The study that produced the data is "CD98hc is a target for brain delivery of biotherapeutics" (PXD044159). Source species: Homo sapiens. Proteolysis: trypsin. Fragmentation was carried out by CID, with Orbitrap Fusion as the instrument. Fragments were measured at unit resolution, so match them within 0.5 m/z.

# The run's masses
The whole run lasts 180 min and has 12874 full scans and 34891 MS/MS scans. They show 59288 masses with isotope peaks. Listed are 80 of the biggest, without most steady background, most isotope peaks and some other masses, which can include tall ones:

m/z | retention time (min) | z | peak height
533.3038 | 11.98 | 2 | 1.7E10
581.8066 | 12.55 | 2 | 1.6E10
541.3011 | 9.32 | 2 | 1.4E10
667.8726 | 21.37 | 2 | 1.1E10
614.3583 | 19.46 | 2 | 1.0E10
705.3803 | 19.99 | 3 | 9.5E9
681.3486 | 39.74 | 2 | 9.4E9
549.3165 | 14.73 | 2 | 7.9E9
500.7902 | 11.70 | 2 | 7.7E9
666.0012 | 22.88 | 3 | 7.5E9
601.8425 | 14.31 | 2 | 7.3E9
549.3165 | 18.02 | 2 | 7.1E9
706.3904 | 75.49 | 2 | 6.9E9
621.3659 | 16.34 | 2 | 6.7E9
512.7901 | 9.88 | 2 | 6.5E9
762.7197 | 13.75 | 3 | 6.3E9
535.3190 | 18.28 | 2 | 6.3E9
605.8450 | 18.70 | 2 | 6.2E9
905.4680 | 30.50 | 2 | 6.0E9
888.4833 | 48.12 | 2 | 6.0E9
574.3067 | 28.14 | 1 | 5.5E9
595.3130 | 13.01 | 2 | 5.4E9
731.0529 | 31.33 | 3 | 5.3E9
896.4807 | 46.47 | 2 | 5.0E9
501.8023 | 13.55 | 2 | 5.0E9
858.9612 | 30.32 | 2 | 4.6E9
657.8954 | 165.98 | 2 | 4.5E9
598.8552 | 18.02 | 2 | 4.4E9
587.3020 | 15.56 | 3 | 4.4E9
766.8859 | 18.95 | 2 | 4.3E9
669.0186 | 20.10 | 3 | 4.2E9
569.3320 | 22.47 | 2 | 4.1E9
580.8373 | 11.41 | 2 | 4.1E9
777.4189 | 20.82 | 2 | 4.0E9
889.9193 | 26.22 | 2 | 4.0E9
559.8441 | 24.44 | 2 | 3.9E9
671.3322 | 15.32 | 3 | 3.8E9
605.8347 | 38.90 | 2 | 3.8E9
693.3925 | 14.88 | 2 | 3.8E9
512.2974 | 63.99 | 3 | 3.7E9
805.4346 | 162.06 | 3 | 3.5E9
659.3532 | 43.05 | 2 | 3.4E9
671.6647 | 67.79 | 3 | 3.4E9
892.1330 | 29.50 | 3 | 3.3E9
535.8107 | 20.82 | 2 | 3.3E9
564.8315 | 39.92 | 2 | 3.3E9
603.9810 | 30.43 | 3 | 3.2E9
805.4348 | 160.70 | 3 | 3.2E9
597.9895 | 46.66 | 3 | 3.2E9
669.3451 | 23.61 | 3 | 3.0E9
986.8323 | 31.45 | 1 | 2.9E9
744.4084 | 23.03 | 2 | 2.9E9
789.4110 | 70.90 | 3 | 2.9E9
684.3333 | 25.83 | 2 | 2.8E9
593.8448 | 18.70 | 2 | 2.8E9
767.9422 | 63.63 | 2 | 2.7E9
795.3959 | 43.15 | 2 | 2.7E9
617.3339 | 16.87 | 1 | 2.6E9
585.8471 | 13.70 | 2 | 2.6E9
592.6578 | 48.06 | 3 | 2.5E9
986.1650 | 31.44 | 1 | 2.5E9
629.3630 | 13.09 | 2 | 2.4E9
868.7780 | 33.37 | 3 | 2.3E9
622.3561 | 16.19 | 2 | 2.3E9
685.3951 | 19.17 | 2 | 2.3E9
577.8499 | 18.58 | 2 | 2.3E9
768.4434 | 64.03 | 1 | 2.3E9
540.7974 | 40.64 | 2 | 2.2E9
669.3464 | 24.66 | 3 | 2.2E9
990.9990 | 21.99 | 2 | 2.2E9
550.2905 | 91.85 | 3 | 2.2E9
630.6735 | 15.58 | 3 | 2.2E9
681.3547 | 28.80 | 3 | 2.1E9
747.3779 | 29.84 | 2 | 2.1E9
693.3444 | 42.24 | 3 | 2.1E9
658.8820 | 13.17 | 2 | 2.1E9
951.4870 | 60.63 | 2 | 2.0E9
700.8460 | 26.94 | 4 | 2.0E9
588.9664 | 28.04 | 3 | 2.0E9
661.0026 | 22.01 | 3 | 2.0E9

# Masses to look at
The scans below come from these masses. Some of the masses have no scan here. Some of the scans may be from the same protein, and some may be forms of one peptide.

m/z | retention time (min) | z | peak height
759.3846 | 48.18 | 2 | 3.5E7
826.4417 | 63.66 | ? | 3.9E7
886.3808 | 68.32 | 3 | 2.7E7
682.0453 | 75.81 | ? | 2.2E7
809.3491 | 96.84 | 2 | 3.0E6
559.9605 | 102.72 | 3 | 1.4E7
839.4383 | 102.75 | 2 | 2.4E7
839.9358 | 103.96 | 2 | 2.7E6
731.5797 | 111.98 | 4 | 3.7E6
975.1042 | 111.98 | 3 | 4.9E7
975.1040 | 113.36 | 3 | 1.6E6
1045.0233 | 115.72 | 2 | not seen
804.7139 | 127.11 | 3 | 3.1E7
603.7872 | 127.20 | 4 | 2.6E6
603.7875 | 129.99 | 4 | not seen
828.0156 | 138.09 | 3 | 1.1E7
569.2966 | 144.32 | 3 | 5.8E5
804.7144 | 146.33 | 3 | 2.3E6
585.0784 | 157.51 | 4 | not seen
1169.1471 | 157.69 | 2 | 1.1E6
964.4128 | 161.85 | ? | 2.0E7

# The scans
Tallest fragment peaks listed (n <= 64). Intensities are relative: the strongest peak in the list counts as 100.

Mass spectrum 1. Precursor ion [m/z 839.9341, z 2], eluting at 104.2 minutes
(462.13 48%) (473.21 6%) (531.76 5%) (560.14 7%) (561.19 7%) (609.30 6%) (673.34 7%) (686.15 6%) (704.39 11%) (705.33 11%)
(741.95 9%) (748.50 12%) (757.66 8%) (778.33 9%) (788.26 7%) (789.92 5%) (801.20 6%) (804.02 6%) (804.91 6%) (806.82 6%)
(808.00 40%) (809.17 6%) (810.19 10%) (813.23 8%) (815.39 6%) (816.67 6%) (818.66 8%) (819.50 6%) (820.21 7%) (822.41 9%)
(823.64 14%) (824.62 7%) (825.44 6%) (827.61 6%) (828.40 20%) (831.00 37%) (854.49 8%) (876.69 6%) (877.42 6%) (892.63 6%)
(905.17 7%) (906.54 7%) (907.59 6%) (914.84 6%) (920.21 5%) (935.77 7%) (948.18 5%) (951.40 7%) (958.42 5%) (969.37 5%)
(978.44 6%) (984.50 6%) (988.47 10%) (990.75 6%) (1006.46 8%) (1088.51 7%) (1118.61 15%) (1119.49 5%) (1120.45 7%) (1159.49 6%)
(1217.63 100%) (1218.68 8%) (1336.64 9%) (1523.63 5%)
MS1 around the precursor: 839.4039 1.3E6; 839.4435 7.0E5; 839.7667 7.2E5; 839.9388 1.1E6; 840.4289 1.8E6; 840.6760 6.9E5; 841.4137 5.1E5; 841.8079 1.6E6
Annotation: no assignments
Matches: no confident match

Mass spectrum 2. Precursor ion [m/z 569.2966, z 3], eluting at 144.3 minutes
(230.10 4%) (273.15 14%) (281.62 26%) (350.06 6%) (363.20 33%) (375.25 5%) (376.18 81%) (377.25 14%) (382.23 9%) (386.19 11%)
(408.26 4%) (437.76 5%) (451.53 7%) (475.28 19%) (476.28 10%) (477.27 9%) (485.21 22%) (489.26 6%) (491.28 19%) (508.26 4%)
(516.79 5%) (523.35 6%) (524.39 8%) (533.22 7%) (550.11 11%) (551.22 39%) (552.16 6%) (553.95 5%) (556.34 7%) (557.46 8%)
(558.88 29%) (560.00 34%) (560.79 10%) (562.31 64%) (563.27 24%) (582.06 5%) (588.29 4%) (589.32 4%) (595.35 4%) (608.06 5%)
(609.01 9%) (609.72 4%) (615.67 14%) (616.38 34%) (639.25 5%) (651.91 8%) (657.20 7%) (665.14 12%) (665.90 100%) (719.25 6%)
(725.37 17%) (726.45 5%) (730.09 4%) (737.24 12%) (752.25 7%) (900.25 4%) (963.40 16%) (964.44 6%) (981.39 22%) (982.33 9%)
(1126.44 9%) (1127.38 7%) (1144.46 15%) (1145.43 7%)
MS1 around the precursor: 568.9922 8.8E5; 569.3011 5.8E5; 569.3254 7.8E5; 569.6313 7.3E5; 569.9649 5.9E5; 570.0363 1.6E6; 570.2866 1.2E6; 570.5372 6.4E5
Annotation: 281.62 [y2^2], 363.20 [y3^2], 376.18 [y1], 377.25 [y1+i], 485.21 [y5^2], 491.28 [b8^2], 550.11 [y6^2], 562.31 [y2], 563.27 [y2+i], 665.90 [b10^2], 719.25 [b6-H2O], 725.37 [y3], 726.45 [y3+i], 737.24 [b6], 963.40 [b8-H2O], 964.44 [b8-H2O+i], 981.39 [b8], 982.33 [b8+i], 1126.44 [b9-H2O], 1127.38 [b9-H2O+i], 1144.46 [b9], 1145.43 [b9+i]
Matches: {"EDLHLEPFYWK(+229.16)": 0.98}
From: Laminin subunit alpha-2 (LAMA2, P24043)

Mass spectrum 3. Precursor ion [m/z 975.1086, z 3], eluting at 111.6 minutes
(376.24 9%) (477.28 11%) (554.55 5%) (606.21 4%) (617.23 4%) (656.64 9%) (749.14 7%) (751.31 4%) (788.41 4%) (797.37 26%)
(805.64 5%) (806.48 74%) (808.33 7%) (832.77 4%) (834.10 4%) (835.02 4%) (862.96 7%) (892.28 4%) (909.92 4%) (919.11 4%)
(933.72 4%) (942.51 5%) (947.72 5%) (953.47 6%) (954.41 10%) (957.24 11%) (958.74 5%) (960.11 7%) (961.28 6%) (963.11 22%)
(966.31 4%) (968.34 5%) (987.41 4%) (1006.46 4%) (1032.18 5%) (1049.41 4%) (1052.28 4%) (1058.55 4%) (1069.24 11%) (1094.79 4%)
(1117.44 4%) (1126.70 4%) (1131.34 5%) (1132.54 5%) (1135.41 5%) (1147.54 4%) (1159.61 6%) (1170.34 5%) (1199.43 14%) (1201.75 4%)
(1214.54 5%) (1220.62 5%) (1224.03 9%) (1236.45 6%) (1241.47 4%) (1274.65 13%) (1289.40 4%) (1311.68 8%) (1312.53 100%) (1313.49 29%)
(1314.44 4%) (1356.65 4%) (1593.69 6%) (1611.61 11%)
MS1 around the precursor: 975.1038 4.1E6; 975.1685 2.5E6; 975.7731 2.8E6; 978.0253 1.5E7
Annotation: 376.24 [y1], 477.28 [y2], 617.23 [b3], 797.37 [y13-H2O^2], 806.48 [y13^2], 808.33 [y5], 832.77 [b12-H2O^2], 862.96 [y14^2], 892.28 [b5], 968.34 [y6], 1049.41 [b16-H2O^2], 1052.28 [b6], 1058.55 [b16^2], 1159.61 [b18^2], 1199.43 [b7], 1224.03 [b19^2], 1241.47 [y9], 1274.65 [b20^2], 1312.53 [b8], 1313.49 [b8+i], 1356.65 [y10], 1593.69 [y13-H2O], 1611.61 [y13]
Matches: {"(+229.16)-C(+57.02)NLC(+57.02)DC(+57.02)FLPGTDATTC(+57.02)DSETK(+229.16)": 0.99}
From: Laminin subunit alpha-2 (LAMA2, P24043)

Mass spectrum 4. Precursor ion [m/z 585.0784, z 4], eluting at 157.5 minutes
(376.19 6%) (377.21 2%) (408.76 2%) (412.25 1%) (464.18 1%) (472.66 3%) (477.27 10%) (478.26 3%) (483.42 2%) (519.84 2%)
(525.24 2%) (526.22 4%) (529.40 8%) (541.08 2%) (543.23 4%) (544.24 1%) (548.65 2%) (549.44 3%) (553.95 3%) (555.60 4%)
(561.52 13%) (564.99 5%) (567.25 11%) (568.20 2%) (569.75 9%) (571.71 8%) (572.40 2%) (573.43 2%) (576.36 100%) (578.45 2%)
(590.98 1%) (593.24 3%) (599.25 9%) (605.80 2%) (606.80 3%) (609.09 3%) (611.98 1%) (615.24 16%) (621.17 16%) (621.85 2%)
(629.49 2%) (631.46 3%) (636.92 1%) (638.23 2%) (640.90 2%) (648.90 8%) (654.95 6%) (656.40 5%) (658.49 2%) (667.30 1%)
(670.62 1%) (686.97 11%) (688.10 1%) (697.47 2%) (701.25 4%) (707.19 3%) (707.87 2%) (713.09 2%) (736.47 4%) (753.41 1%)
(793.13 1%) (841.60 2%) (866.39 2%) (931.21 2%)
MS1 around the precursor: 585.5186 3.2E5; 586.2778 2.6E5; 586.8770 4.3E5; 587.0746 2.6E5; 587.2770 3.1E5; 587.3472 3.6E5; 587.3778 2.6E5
Annotation: 376.19 [y1], 377.21 [y1+i], 477.27 [y2], 478.26 [y2+i], 525.24 [b5-H2O], 526.22 [b5-NH3], 543.23 [b5], 544.24 [b5+i], 561.52 [y13^3], 599.25 [y14^3], 629.49 [y9^2], 656.40 [b6], 686.97 [y10^2], 841.60 [y13^2]
Matches: {"AEQTILPLVDEALQHTTTK(+229.16)": 0.99}
From: Laminin subunit alpha-2 (LAMA2, P24043)

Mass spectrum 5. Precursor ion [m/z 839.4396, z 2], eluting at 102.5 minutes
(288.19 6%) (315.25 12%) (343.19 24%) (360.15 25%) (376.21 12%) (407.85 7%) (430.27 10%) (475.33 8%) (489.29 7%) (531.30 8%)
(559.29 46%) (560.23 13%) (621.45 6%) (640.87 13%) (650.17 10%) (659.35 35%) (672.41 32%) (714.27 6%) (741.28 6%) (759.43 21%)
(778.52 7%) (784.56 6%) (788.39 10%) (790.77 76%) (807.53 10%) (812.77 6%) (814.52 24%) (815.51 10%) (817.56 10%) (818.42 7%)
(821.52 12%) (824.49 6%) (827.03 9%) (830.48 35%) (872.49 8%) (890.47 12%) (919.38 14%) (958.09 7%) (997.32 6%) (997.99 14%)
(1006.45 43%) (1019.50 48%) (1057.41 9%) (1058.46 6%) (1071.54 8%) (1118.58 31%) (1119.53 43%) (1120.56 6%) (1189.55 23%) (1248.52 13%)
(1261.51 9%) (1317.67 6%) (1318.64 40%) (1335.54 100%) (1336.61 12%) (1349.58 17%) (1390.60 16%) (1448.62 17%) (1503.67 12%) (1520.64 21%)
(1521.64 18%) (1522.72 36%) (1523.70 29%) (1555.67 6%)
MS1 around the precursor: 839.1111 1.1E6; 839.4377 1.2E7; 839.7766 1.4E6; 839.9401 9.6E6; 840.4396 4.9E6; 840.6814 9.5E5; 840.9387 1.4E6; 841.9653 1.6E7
Annotation: 315.25 [a1], 343.19 [b1], 360.15 [y3], 430.27 [b2], 489.29 [y4], 531.30 [a3], 559.29 [b3], 560.23 [y5], 659.35 [y6], 672.41 [b4], 741.28 [b5-H2O], 759.43 [b5], 788.39 [y7], 830.48 [prec-H2O^2], 872.49 [b6-H2O], 890.47 [b6], 919.38 [y8], 1006.45 [y9], 1019.50 [b7], 1118.58 [b8], 1119.53 [y10], 1120.56 [y10+i], 1189.55 [b9], 1248.52 [y11], 1317.67 [y12-H2O], 1318.64 [b10], 1335.54 [y12], 1336.61 [y12+i], 1503.67 [b12]
Matches: {"(+229.16)-ISEISMEVAEQGR": 0.99}
From: Laminin subunit alpha-2 (LAMA2, P24043)

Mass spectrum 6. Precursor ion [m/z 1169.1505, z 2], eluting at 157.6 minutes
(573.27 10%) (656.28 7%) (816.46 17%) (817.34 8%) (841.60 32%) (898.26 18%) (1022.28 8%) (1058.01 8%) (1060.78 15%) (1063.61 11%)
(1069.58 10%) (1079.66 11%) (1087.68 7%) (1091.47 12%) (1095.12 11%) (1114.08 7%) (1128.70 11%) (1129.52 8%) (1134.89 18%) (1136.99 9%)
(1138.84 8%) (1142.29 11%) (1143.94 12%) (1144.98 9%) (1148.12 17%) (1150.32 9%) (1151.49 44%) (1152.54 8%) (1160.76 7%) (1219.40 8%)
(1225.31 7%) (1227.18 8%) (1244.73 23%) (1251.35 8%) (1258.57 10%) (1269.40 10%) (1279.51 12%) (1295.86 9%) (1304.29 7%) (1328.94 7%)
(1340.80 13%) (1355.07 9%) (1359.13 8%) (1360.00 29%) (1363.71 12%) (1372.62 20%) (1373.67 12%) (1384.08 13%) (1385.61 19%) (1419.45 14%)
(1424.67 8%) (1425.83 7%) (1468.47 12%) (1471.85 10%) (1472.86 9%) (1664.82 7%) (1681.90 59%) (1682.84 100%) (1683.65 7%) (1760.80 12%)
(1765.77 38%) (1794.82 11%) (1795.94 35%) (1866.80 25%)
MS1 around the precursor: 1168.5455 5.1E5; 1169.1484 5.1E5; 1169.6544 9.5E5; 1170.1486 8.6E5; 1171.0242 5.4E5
Annotation: 656.28 [b6], 816.46 [y5], 817.34 [y5+i], 841.60 [y13^2], 898.26 [y14^2], 1063.61 [b10-NH3], 1128.70 [y8], 1129.52 [y8+i], 1372.62 [y10], 1373.67 [y10+i], 1471.85 [y11], 1472.86 [y11+i], 1664.82 [y13-NH3], 1681.90 [y13], 1794.82 [y14]
Matches: {"AEQTILPLVDEALQHTTTK(+229.16)": 0.70, "anything else": 0.30}
From: Laminin subunit alpha-2 (LAMA2, P24043), if the peptide is right

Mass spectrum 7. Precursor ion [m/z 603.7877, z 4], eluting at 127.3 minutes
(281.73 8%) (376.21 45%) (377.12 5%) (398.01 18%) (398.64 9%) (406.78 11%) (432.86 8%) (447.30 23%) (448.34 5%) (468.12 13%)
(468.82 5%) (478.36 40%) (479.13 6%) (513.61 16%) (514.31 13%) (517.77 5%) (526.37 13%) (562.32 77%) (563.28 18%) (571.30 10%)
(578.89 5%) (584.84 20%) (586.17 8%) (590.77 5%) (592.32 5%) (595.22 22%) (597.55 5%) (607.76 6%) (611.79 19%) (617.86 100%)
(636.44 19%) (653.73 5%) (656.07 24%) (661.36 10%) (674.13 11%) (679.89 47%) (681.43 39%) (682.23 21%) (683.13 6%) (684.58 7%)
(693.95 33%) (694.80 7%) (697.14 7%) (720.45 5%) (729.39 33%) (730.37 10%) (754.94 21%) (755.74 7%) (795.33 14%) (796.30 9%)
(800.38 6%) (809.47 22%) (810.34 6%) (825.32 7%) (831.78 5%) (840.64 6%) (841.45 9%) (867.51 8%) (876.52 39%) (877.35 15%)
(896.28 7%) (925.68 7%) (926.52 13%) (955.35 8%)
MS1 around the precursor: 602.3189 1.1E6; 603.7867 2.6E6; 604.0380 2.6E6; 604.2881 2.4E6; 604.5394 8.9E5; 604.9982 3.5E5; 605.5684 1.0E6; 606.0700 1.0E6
Annotation: 281.73 [y3^2], 376.21 [y1], 377.12 [y1+i], 447.30 [y2], 448.34 [y2+i], 478.36 [b5^2], 526.37 [y8^2], 562.32 [y3], 563.28 [y3+i], 590.77 [b8-H2O^2], 607.76 [y9^2], 636.44 [y10^2], 661.36 [y4], 681.43 [b9^2], 693.95 [y11^2], 729.39 [y12^2], 754.94 [b10^2], 795.33 [b4], 796.30 [b4+i], 809.47 [y13^2], 831.78 [b12-H2O^2], 876.52 [b13^2], 955.35 [b5]
Matches: {"(+229.16)-YC(+57.02)ELC(+57.02)ADGYFGDAVDAK(+229.16)": 0.99}
From: Laminin subunit alpha-2 (LAMA2, P24043)

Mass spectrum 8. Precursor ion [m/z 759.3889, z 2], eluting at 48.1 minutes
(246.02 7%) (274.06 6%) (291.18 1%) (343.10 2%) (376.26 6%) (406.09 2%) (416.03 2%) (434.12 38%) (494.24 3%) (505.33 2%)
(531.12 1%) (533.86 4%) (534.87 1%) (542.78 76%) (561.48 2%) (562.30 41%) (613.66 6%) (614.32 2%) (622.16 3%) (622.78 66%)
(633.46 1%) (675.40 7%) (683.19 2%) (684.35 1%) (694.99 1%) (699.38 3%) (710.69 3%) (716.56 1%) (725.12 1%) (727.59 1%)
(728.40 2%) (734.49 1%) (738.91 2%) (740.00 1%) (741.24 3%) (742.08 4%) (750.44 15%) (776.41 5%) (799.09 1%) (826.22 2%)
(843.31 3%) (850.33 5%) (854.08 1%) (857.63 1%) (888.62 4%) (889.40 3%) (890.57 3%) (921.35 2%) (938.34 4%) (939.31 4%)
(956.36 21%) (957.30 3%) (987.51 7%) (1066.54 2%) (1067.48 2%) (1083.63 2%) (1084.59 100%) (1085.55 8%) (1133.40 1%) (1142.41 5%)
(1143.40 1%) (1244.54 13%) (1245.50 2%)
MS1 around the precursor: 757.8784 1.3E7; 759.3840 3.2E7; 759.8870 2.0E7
Annotation: 246.02 [a2], 274.06 [b2], 376.26 [y1], 406.09 [a3], 434.12 [b3], 494.24 [y7^2], 505.33 [y2], 542.78 [y8^2], 562.30 [y3], 622.78 [y9^2], 675.40 [y4], 750.44 [prec-H2O^2], 776.41 [y5], 843.31 [b7], 938.34 [b8-H2O], 939.31 [b8-NH3], 956.36 [b8], 957.30 [b8+i], 987.51 [y7], 1066.54 [y8-H2O], 1084.59 [y8], 1085.55 [y8+i], 1142.41 [b10], 1143.40 [b10+i], 1244.54 [y9], 1245.50 [y9+i]
Matches: {"C(+57.02)IC(+57.02)PPNTIGEK(+229.16)": 0.99}
From: Laminin subunit alpha-2 (LAMA2, P24043)

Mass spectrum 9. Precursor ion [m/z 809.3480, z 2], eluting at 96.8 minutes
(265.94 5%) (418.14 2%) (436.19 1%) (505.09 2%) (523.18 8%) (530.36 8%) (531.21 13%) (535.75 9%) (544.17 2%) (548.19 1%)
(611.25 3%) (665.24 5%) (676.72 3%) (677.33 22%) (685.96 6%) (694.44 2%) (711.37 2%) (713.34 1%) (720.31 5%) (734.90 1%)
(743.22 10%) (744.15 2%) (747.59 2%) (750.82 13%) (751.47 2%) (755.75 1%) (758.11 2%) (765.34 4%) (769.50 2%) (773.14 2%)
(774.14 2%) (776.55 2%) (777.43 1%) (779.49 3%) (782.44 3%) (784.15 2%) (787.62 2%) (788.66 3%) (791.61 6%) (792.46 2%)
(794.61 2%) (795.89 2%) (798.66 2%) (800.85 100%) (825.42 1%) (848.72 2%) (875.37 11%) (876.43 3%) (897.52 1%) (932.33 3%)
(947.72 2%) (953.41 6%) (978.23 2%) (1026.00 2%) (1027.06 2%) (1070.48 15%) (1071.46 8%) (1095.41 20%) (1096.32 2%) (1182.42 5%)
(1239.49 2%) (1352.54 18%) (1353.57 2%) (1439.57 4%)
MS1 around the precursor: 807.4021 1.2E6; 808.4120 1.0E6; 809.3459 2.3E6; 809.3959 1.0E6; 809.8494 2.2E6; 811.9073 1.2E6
Annotation: 265.94 [y2], 523.18 [y5], 665.24 [b3], 743.22 [y7], 875.37 [b5], 876.43 [b5+i], 932.33 [b6], 953.41 [y9], 1095.41 [b7], 1096.32 [b7+i], 1182.42 [b8], 1239.49 [b9], 1352.54 [b10], 1353.57 [b10+i], 1439.57 [b11]
Matches: {"(+229.16)-C(+57.02)DC(+57.02)PLGYSGLSC(+57.02)": 0.99}
From: Laminin subunit alpha-2 (LAMA2, P24043)

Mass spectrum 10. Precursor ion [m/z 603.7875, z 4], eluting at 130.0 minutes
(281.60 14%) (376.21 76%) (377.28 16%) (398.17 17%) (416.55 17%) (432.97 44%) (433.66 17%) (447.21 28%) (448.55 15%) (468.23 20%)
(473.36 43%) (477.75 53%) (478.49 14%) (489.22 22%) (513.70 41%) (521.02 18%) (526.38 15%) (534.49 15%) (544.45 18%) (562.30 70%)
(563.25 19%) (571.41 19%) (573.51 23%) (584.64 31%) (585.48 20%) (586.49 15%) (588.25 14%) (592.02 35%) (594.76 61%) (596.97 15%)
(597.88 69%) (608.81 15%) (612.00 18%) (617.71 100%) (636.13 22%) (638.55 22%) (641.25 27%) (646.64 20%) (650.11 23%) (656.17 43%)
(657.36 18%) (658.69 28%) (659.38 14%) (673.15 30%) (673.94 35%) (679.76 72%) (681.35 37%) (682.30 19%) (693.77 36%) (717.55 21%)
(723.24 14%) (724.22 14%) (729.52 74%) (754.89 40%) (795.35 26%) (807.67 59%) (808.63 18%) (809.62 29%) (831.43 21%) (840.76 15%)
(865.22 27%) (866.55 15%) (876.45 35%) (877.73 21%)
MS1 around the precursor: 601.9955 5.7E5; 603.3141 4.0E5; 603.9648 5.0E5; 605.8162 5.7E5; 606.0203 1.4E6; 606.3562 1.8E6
Same precursor as scan 7, but 3 min later. Shared peaks include scan 7's b13^2, y1, y2, y3, y8^2, y11^2, y12^2 and y13^2.
Annotation: 376.21 [y1], 377.28 [y1+i], 447.21 [y2], 526.38 [y8^2], 562.30 [y3], 563.25 [y3+i], 681.35 [b9^2], 693.77 [y11^2], 729.52 [y12^2], 754.89 [b10^2], 795.35 [b4], 809.62 [y13^2], 840.76 [b12^2], 876.45 [b13^2]
Matches: {"(+229.16)-YC(+57.02)ELC(+57.02)ADGYFGDAVDAK(+229.16)": 0.99}
From: Laminin subunit alpha-2 (LAMA2, P24043)

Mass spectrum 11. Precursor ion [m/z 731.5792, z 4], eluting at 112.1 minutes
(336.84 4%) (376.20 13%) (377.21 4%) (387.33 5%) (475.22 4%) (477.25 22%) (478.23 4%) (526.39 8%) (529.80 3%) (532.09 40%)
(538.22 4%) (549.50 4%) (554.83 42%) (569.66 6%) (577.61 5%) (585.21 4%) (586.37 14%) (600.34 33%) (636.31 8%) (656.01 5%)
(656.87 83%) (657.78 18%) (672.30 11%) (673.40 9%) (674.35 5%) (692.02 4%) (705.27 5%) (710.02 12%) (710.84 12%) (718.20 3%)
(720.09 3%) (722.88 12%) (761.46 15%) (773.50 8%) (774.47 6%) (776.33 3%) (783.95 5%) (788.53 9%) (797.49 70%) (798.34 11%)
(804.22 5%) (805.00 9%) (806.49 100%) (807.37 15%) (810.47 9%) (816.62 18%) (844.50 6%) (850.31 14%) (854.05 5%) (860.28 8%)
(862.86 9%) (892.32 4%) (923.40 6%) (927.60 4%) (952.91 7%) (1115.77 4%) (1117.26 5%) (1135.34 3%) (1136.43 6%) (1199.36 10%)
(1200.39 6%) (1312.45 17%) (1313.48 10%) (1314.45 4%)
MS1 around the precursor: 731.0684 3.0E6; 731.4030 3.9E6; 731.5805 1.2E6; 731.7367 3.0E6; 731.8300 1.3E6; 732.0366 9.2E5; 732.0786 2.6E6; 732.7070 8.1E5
Same neutral mass as scan 3, at another charge. Shared peaks include scan 3's b5, b7, b8, y1, y2, y13^2 and y14^2.
Annotation: 376.20 [y1], 377.21 [y1+i], 477.25 [y2], 478.23 [y2+i], 600.34 [b7^2 or b3-NH3], 656.87 [b8^2], 797.49 [y13-H2O^2], 806.49 [y13^2], 862.86 [y14^2], 892.32 [b5], 1199.36 [b7], 1200.39 [b7+i], 1312.45 [b8], 1313.48 [b8+i]
Matches: {"(+229.16)-C(+57.02)NLC(+57.02)DC(+57.02)FLPGTDATTC(+57.02)DSETK(+229.16)": 0.90}
From: Laminin subunit alpha-2 (LAMA2, P24043)

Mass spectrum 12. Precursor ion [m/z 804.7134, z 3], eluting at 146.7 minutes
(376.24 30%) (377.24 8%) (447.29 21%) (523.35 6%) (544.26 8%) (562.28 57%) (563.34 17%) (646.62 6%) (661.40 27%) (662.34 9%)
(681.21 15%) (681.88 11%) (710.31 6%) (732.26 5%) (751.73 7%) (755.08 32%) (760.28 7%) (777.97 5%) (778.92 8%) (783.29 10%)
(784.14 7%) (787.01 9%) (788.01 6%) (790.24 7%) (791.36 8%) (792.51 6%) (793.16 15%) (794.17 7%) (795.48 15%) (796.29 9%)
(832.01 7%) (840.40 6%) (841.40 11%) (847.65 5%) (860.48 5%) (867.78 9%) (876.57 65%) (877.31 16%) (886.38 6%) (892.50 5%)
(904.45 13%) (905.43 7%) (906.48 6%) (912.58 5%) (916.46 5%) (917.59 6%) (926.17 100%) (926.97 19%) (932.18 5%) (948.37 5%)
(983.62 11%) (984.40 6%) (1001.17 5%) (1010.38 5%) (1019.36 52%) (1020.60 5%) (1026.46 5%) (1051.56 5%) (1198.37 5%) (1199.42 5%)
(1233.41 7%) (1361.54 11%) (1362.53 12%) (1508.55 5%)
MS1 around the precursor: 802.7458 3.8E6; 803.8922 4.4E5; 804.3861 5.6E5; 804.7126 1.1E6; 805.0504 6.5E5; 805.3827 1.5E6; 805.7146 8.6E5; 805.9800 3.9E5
Same neutral mass as scan 10, in a different charge state, but 17 min later. The peaks in common include that scan's b4, b9^2, b10^2, b13^2, y1, y2 and y3.
Annotation: 376.24 [y1], 377.24 [y1+i], 447.29 [y2], 544.26 [y3-H2O], 562.28 [y3], 563.34 [y3+i], 661.40 [y4], 662.34 [y4+i], 681.21 [b9^2], 755.08 [b10^2], 783.29 [b11^2], 795.48 [b4], 796.29 [b4+i], 867.78 [b13-H2O^2 or b13-NH3^2], 876.57 [b13^2], 886.38 [y7-H2O], 904.45 [y7], 905.43 [y7+i], 926.17 [b14^2], 983.62 [b15^2], 1019.36 [b16^2], 1026.46 [b6], 1051.56 [y8], 1198.37 [b8], 1199.42 [b8+i], 1361.54 [b9], 1362.53 [b9+i], 1508.55 [b10]
Matches: {"(+229.16)-YC(+57.02)ELC(+57.02)ADGYFGDAVDAK(+229.16)": 0.99}
From: Laminin subunit alpha-2 (LAMA2, P24043)

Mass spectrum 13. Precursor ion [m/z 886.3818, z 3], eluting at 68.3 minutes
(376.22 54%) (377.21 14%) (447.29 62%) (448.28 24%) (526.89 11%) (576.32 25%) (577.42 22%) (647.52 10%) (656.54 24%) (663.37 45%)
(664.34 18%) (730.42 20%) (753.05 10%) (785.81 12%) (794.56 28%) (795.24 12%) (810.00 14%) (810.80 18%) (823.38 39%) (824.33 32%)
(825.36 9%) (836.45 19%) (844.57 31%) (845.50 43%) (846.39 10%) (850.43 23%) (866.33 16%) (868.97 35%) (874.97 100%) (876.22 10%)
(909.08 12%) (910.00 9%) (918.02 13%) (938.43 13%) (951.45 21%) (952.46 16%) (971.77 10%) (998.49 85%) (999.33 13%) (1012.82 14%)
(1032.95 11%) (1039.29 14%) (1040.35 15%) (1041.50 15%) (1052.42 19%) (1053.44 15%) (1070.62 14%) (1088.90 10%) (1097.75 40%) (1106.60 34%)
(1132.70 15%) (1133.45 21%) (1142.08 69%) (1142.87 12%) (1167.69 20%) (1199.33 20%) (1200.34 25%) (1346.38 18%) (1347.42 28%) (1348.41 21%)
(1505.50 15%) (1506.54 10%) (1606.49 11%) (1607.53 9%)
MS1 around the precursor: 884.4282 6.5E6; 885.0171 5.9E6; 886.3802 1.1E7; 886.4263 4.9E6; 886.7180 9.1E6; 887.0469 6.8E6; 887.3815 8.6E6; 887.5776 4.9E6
Annotation: 376.22 [y1], 377.21 [y1+i], 447.29 [y2], 448.28 [y2+i], 526.89 [y7^2], 576.32 [y3], 656.54 [y10^2], 663.37 [y4], 664.34 [y4+i], 753.05 [b13^2], 810.00 [y12^2], 823.38 [y5], 909.08 [b16-H2O^2], 918.02 [b16^2], 951.45 [y6], 952.46 [y6+i], 971.77 [y14^2], 1039.29 [b9], 1041.50 [b18^2], 1052.42 [y7], 1053.44 [y7+i], 1199.33 [b10], 1346.38 [b11]
Matches: {"NPLGC(+57.02)SSC(+57.02)YC(+57.02)FGTTTQC(+57.02)SEAK(+229.16)": 0.99}
From: Laminin subunit alpha-2 (LAMA2, P24043)

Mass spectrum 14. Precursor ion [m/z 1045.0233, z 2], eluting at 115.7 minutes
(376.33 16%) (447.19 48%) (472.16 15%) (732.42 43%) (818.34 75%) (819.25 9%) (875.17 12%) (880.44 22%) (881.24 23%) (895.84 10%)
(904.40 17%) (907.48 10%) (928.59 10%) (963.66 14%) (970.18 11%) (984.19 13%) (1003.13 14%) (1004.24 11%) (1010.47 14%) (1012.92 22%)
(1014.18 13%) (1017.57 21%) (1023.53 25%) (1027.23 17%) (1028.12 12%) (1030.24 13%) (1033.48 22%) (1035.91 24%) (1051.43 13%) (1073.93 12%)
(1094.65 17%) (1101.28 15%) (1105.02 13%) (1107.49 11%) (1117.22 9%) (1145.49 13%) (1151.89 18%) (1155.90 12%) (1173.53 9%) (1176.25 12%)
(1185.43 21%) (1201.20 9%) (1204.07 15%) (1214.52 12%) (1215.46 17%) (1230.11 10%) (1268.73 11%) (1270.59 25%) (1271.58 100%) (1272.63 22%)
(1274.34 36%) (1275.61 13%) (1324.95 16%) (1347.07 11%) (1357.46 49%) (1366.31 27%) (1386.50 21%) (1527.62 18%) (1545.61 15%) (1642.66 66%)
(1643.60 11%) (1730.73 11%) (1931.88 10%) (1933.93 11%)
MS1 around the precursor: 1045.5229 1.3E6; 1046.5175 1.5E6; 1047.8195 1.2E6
Relative to scan 12, the neutral mass is about 323.09 Da lighter. The peaks in common include scan 12's y1, y2, y7 and y8. Shifted by that mass: scan 12's b4 to 472.16 (b2 here), b10 to 1185.43 (b8 here).
Annotation: 376.33 [y1], 447.19 [y2], 472.16 [b2], 732.42 [y5], 818.34 [b5], 819.25 [b5+i], 904.40 [y7], 1033.48 [y8-H2O], 1035.91 [prec-H2O^2], 1051.43 [y8], 1185.43 [b8], 1214.52 [y9], 1271.58 [y10], 1272.63 [y10+i], 1357.46 [b10], 1386.50 [y11], 1527.62 [b12], 1642.66 [b13], 1643.60 [b13+i], 1730.73 [y14]
Matches: {"(+229.16)-ELC(+57.02)ADGYFGDAVDAK(+229.16)": 0.99}
From: Laminin subunit alpha-2 (LAMA2, P24043)

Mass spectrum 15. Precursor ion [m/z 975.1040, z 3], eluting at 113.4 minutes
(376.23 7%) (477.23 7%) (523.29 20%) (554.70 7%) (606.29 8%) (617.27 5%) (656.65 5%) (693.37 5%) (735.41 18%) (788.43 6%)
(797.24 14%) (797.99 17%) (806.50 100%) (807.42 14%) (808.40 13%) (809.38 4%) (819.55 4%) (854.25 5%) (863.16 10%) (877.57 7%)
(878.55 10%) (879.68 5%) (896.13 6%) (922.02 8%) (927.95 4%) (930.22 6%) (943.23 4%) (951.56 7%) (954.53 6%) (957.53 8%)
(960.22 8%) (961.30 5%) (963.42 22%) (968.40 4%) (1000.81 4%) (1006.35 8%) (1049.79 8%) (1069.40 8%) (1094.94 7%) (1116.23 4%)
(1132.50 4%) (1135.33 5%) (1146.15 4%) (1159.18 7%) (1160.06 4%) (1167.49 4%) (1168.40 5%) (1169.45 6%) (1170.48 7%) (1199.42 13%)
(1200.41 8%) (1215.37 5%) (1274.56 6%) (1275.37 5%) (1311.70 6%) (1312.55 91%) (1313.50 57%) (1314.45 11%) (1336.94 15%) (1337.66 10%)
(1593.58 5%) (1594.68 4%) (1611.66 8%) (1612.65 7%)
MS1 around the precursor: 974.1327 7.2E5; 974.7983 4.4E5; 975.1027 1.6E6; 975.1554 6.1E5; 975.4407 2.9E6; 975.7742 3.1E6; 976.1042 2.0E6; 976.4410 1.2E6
The same neutral mass as scan 11, in a different charge state. The peaks in common include scan 11's b7, b8, y1, y2, y13^2 and y14^2.
Annotation: 376.23 [y1], 477.23 [y2], 606.29 [y3], 617.27 [b3], 693.37 [y4], 797.24 [y13-H2O^2], 806.50 [y13^2], 808.40 [y5], 809.38 [y5+i], 863.16 [y14^2], 968.40 [y6], 1069.40 [y7], 1170.48 [y8], 1199.42 [b7], 1200.41 [b7+i], 1274.56 [b20^2], 1312.55 [b8], 1313.50 [b8+i], 1611.66 [y13], 1612.65 [y13+i]
Matches: {"(+229.16)-C(+57.02)NLC(+57.02)DC(+57.02)FLPGTDATTC(+57.02)DSETK(+229.16)": 0.99}
From: Laminin subunit alpha-2 (LAMA2, P24043)

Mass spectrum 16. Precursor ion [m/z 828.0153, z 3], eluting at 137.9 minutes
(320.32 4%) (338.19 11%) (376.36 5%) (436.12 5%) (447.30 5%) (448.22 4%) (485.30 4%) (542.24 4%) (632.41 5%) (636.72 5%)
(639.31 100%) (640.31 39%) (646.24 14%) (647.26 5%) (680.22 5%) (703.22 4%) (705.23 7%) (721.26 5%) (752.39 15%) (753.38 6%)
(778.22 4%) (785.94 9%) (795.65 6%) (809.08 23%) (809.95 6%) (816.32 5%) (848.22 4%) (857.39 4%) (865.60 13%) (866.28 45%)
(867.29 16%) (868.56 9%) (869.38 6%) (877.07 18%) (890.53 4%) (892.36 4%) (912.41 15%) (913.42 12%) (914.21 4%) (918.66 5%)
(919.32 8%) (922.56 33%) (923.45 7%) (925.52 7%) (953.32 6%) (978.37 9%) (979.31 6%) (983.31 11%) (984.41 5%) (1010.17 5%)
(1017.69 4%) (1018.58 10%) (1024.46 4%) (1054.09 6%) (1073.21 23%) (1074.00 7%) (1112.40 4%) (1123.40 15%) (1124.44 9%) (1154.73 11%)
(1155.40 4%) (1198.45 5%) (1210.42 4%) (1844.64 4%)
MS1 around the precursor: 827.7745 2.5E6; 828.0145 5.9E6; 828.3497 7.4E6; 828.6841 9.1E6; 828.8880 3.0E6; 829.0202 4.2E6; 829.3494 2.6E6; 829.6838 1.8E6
Annotation: 338.19 [y2], 436.12 [b3], 485.30 [y3], 542.24 [y4], 636.72 [y10^2], 639.31 [y5], 640.31 [y5+i], 646.24 [b5], 647.26 [b5+i], 680.22 [y11^2], 703.22 [b6], 752.39 [y6], 753.38 [y6+i], 785.94 [b14^2], 809.08 [y14^2], 848.22 [b7-H2O], 865.60 [b15^2], 866.28 [b7], 867.29 [b7+i], 890.53 [y15^2], 912.41 [y7], 919.32 [y16^2], 922.56 [b16^2], 953.32 [b8], 983.31 [y8], 984.41 [y8+i], 1024.46 [y18^2], 1073.21 [b19^2], 1112.40 [y9], 1123.40 [b10], 1124.44 [b10+i], 1154.73 [b20^2], 1210.42 [b11]
Matches: {"C(+57.02)DC(+57.02)PLGYSGLSC(+57.02)EAC(+57.02)LPGFYR": 0.99}
From: Laminin subunit alpha-2 (LAMA2, P24043)

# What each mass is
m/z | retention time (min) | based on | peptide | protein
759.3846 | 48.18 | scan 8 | C(+57.02)IC(+57.02)PPNTIGEK(+229.16) | LAMA2
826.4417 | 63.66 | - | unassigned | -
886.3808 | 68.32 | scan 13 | NPLGC(+57.02)SSC(+57.02)YC(+57.02)FGTTTQC(+57.02)SEAK(+229.16) | LAMA2
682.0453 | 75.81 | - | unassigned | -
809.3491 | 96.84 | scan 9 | (+229.16)-C(+57.02)DC(+57.02)PLGYSGLSC(+57.02) | LAMA2
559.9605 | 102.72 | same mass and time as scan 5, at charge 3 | (+229.16)-ISEISMEVAEQGR | LAMA2
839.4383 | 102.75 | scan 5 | (+229.16)-ISEISMEVAEQGR | LAMA2
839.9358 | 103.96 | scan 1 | unassigned | -
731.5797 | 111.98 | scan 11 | (+229.16)-C(+57.02)NLC(+57.02)DC(+57.02)FLPGTDATTC(+57.02)DSETK(+229.16) | LAMA2
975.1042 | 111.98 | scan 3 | (+229.16)-C(+57.02)NLC(+57.02)DC(+57.02)FLPGTDATTC(+57.02)DSETK(+229.16) | LAMA2
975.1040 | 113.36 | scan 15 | (+229.16)-C(+57.02)NLC(+57.02)DC(+57.02)FLPGTDATTC(+57.02)DSETK(+229.16) | LAMA2
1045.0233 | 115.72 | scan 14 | (+229.16)-ELC(+57.02)ADGYFGDAVDAK(+229.16) | LAMA2
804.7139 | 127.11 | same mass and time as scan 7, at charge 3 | (+229.16)-YC(+57.02)ELC(+57.02)ADGYFGDAVDAK(+229.16) | LAMA2
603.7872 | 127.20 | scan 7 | (+229.16)-YC(+57.02)ELC(+57.02)ADGYFGDAVDAK(+229.16) | LAMA2
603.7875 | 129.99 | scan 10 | (+229.16)-YC(+57.02)ELC(+57.02)ADGYFGDAVDAK(+229.16) | LAMA2
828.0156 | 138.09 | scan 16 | C(+57.02)DC(+57.02)PLGYSGLSC(+57.02)EAC(+57.02)LPGFYR | LAMA2
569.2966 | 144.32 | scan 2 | EDLHLEPFYWK(+229.16) | LAMA2
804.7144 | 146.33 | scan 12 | (+229.16)-YC(+57.02)ELC(+57.02)ADGYFGDAVDAK(+229.16) | LAMA2
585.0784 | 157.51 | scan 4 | AEQTILPLVDEALQHTTTK(+229.16) | LAMA2
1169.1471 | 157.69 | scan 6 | AEQTILPLVDEALQHTTTK(+229.16) (uncertain) | LAMA2, if the peptide is right
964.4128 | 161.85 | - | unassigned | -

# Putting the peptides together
- Scans 2, 3, 4, 5, 7, 8, 9, 10, 11, 12, 13, 14, 15 and 16: 10 peptides of Laminin subunit alpha-2 (LAMA2, P24043). These scans cover residues 897-913, 1030-1040, 1103-1123, 1159-1179, 1190-1208, 1226-1236, 1354-1366 and 1380-1400 of its 3122 residues. Scan 6 may belong here too.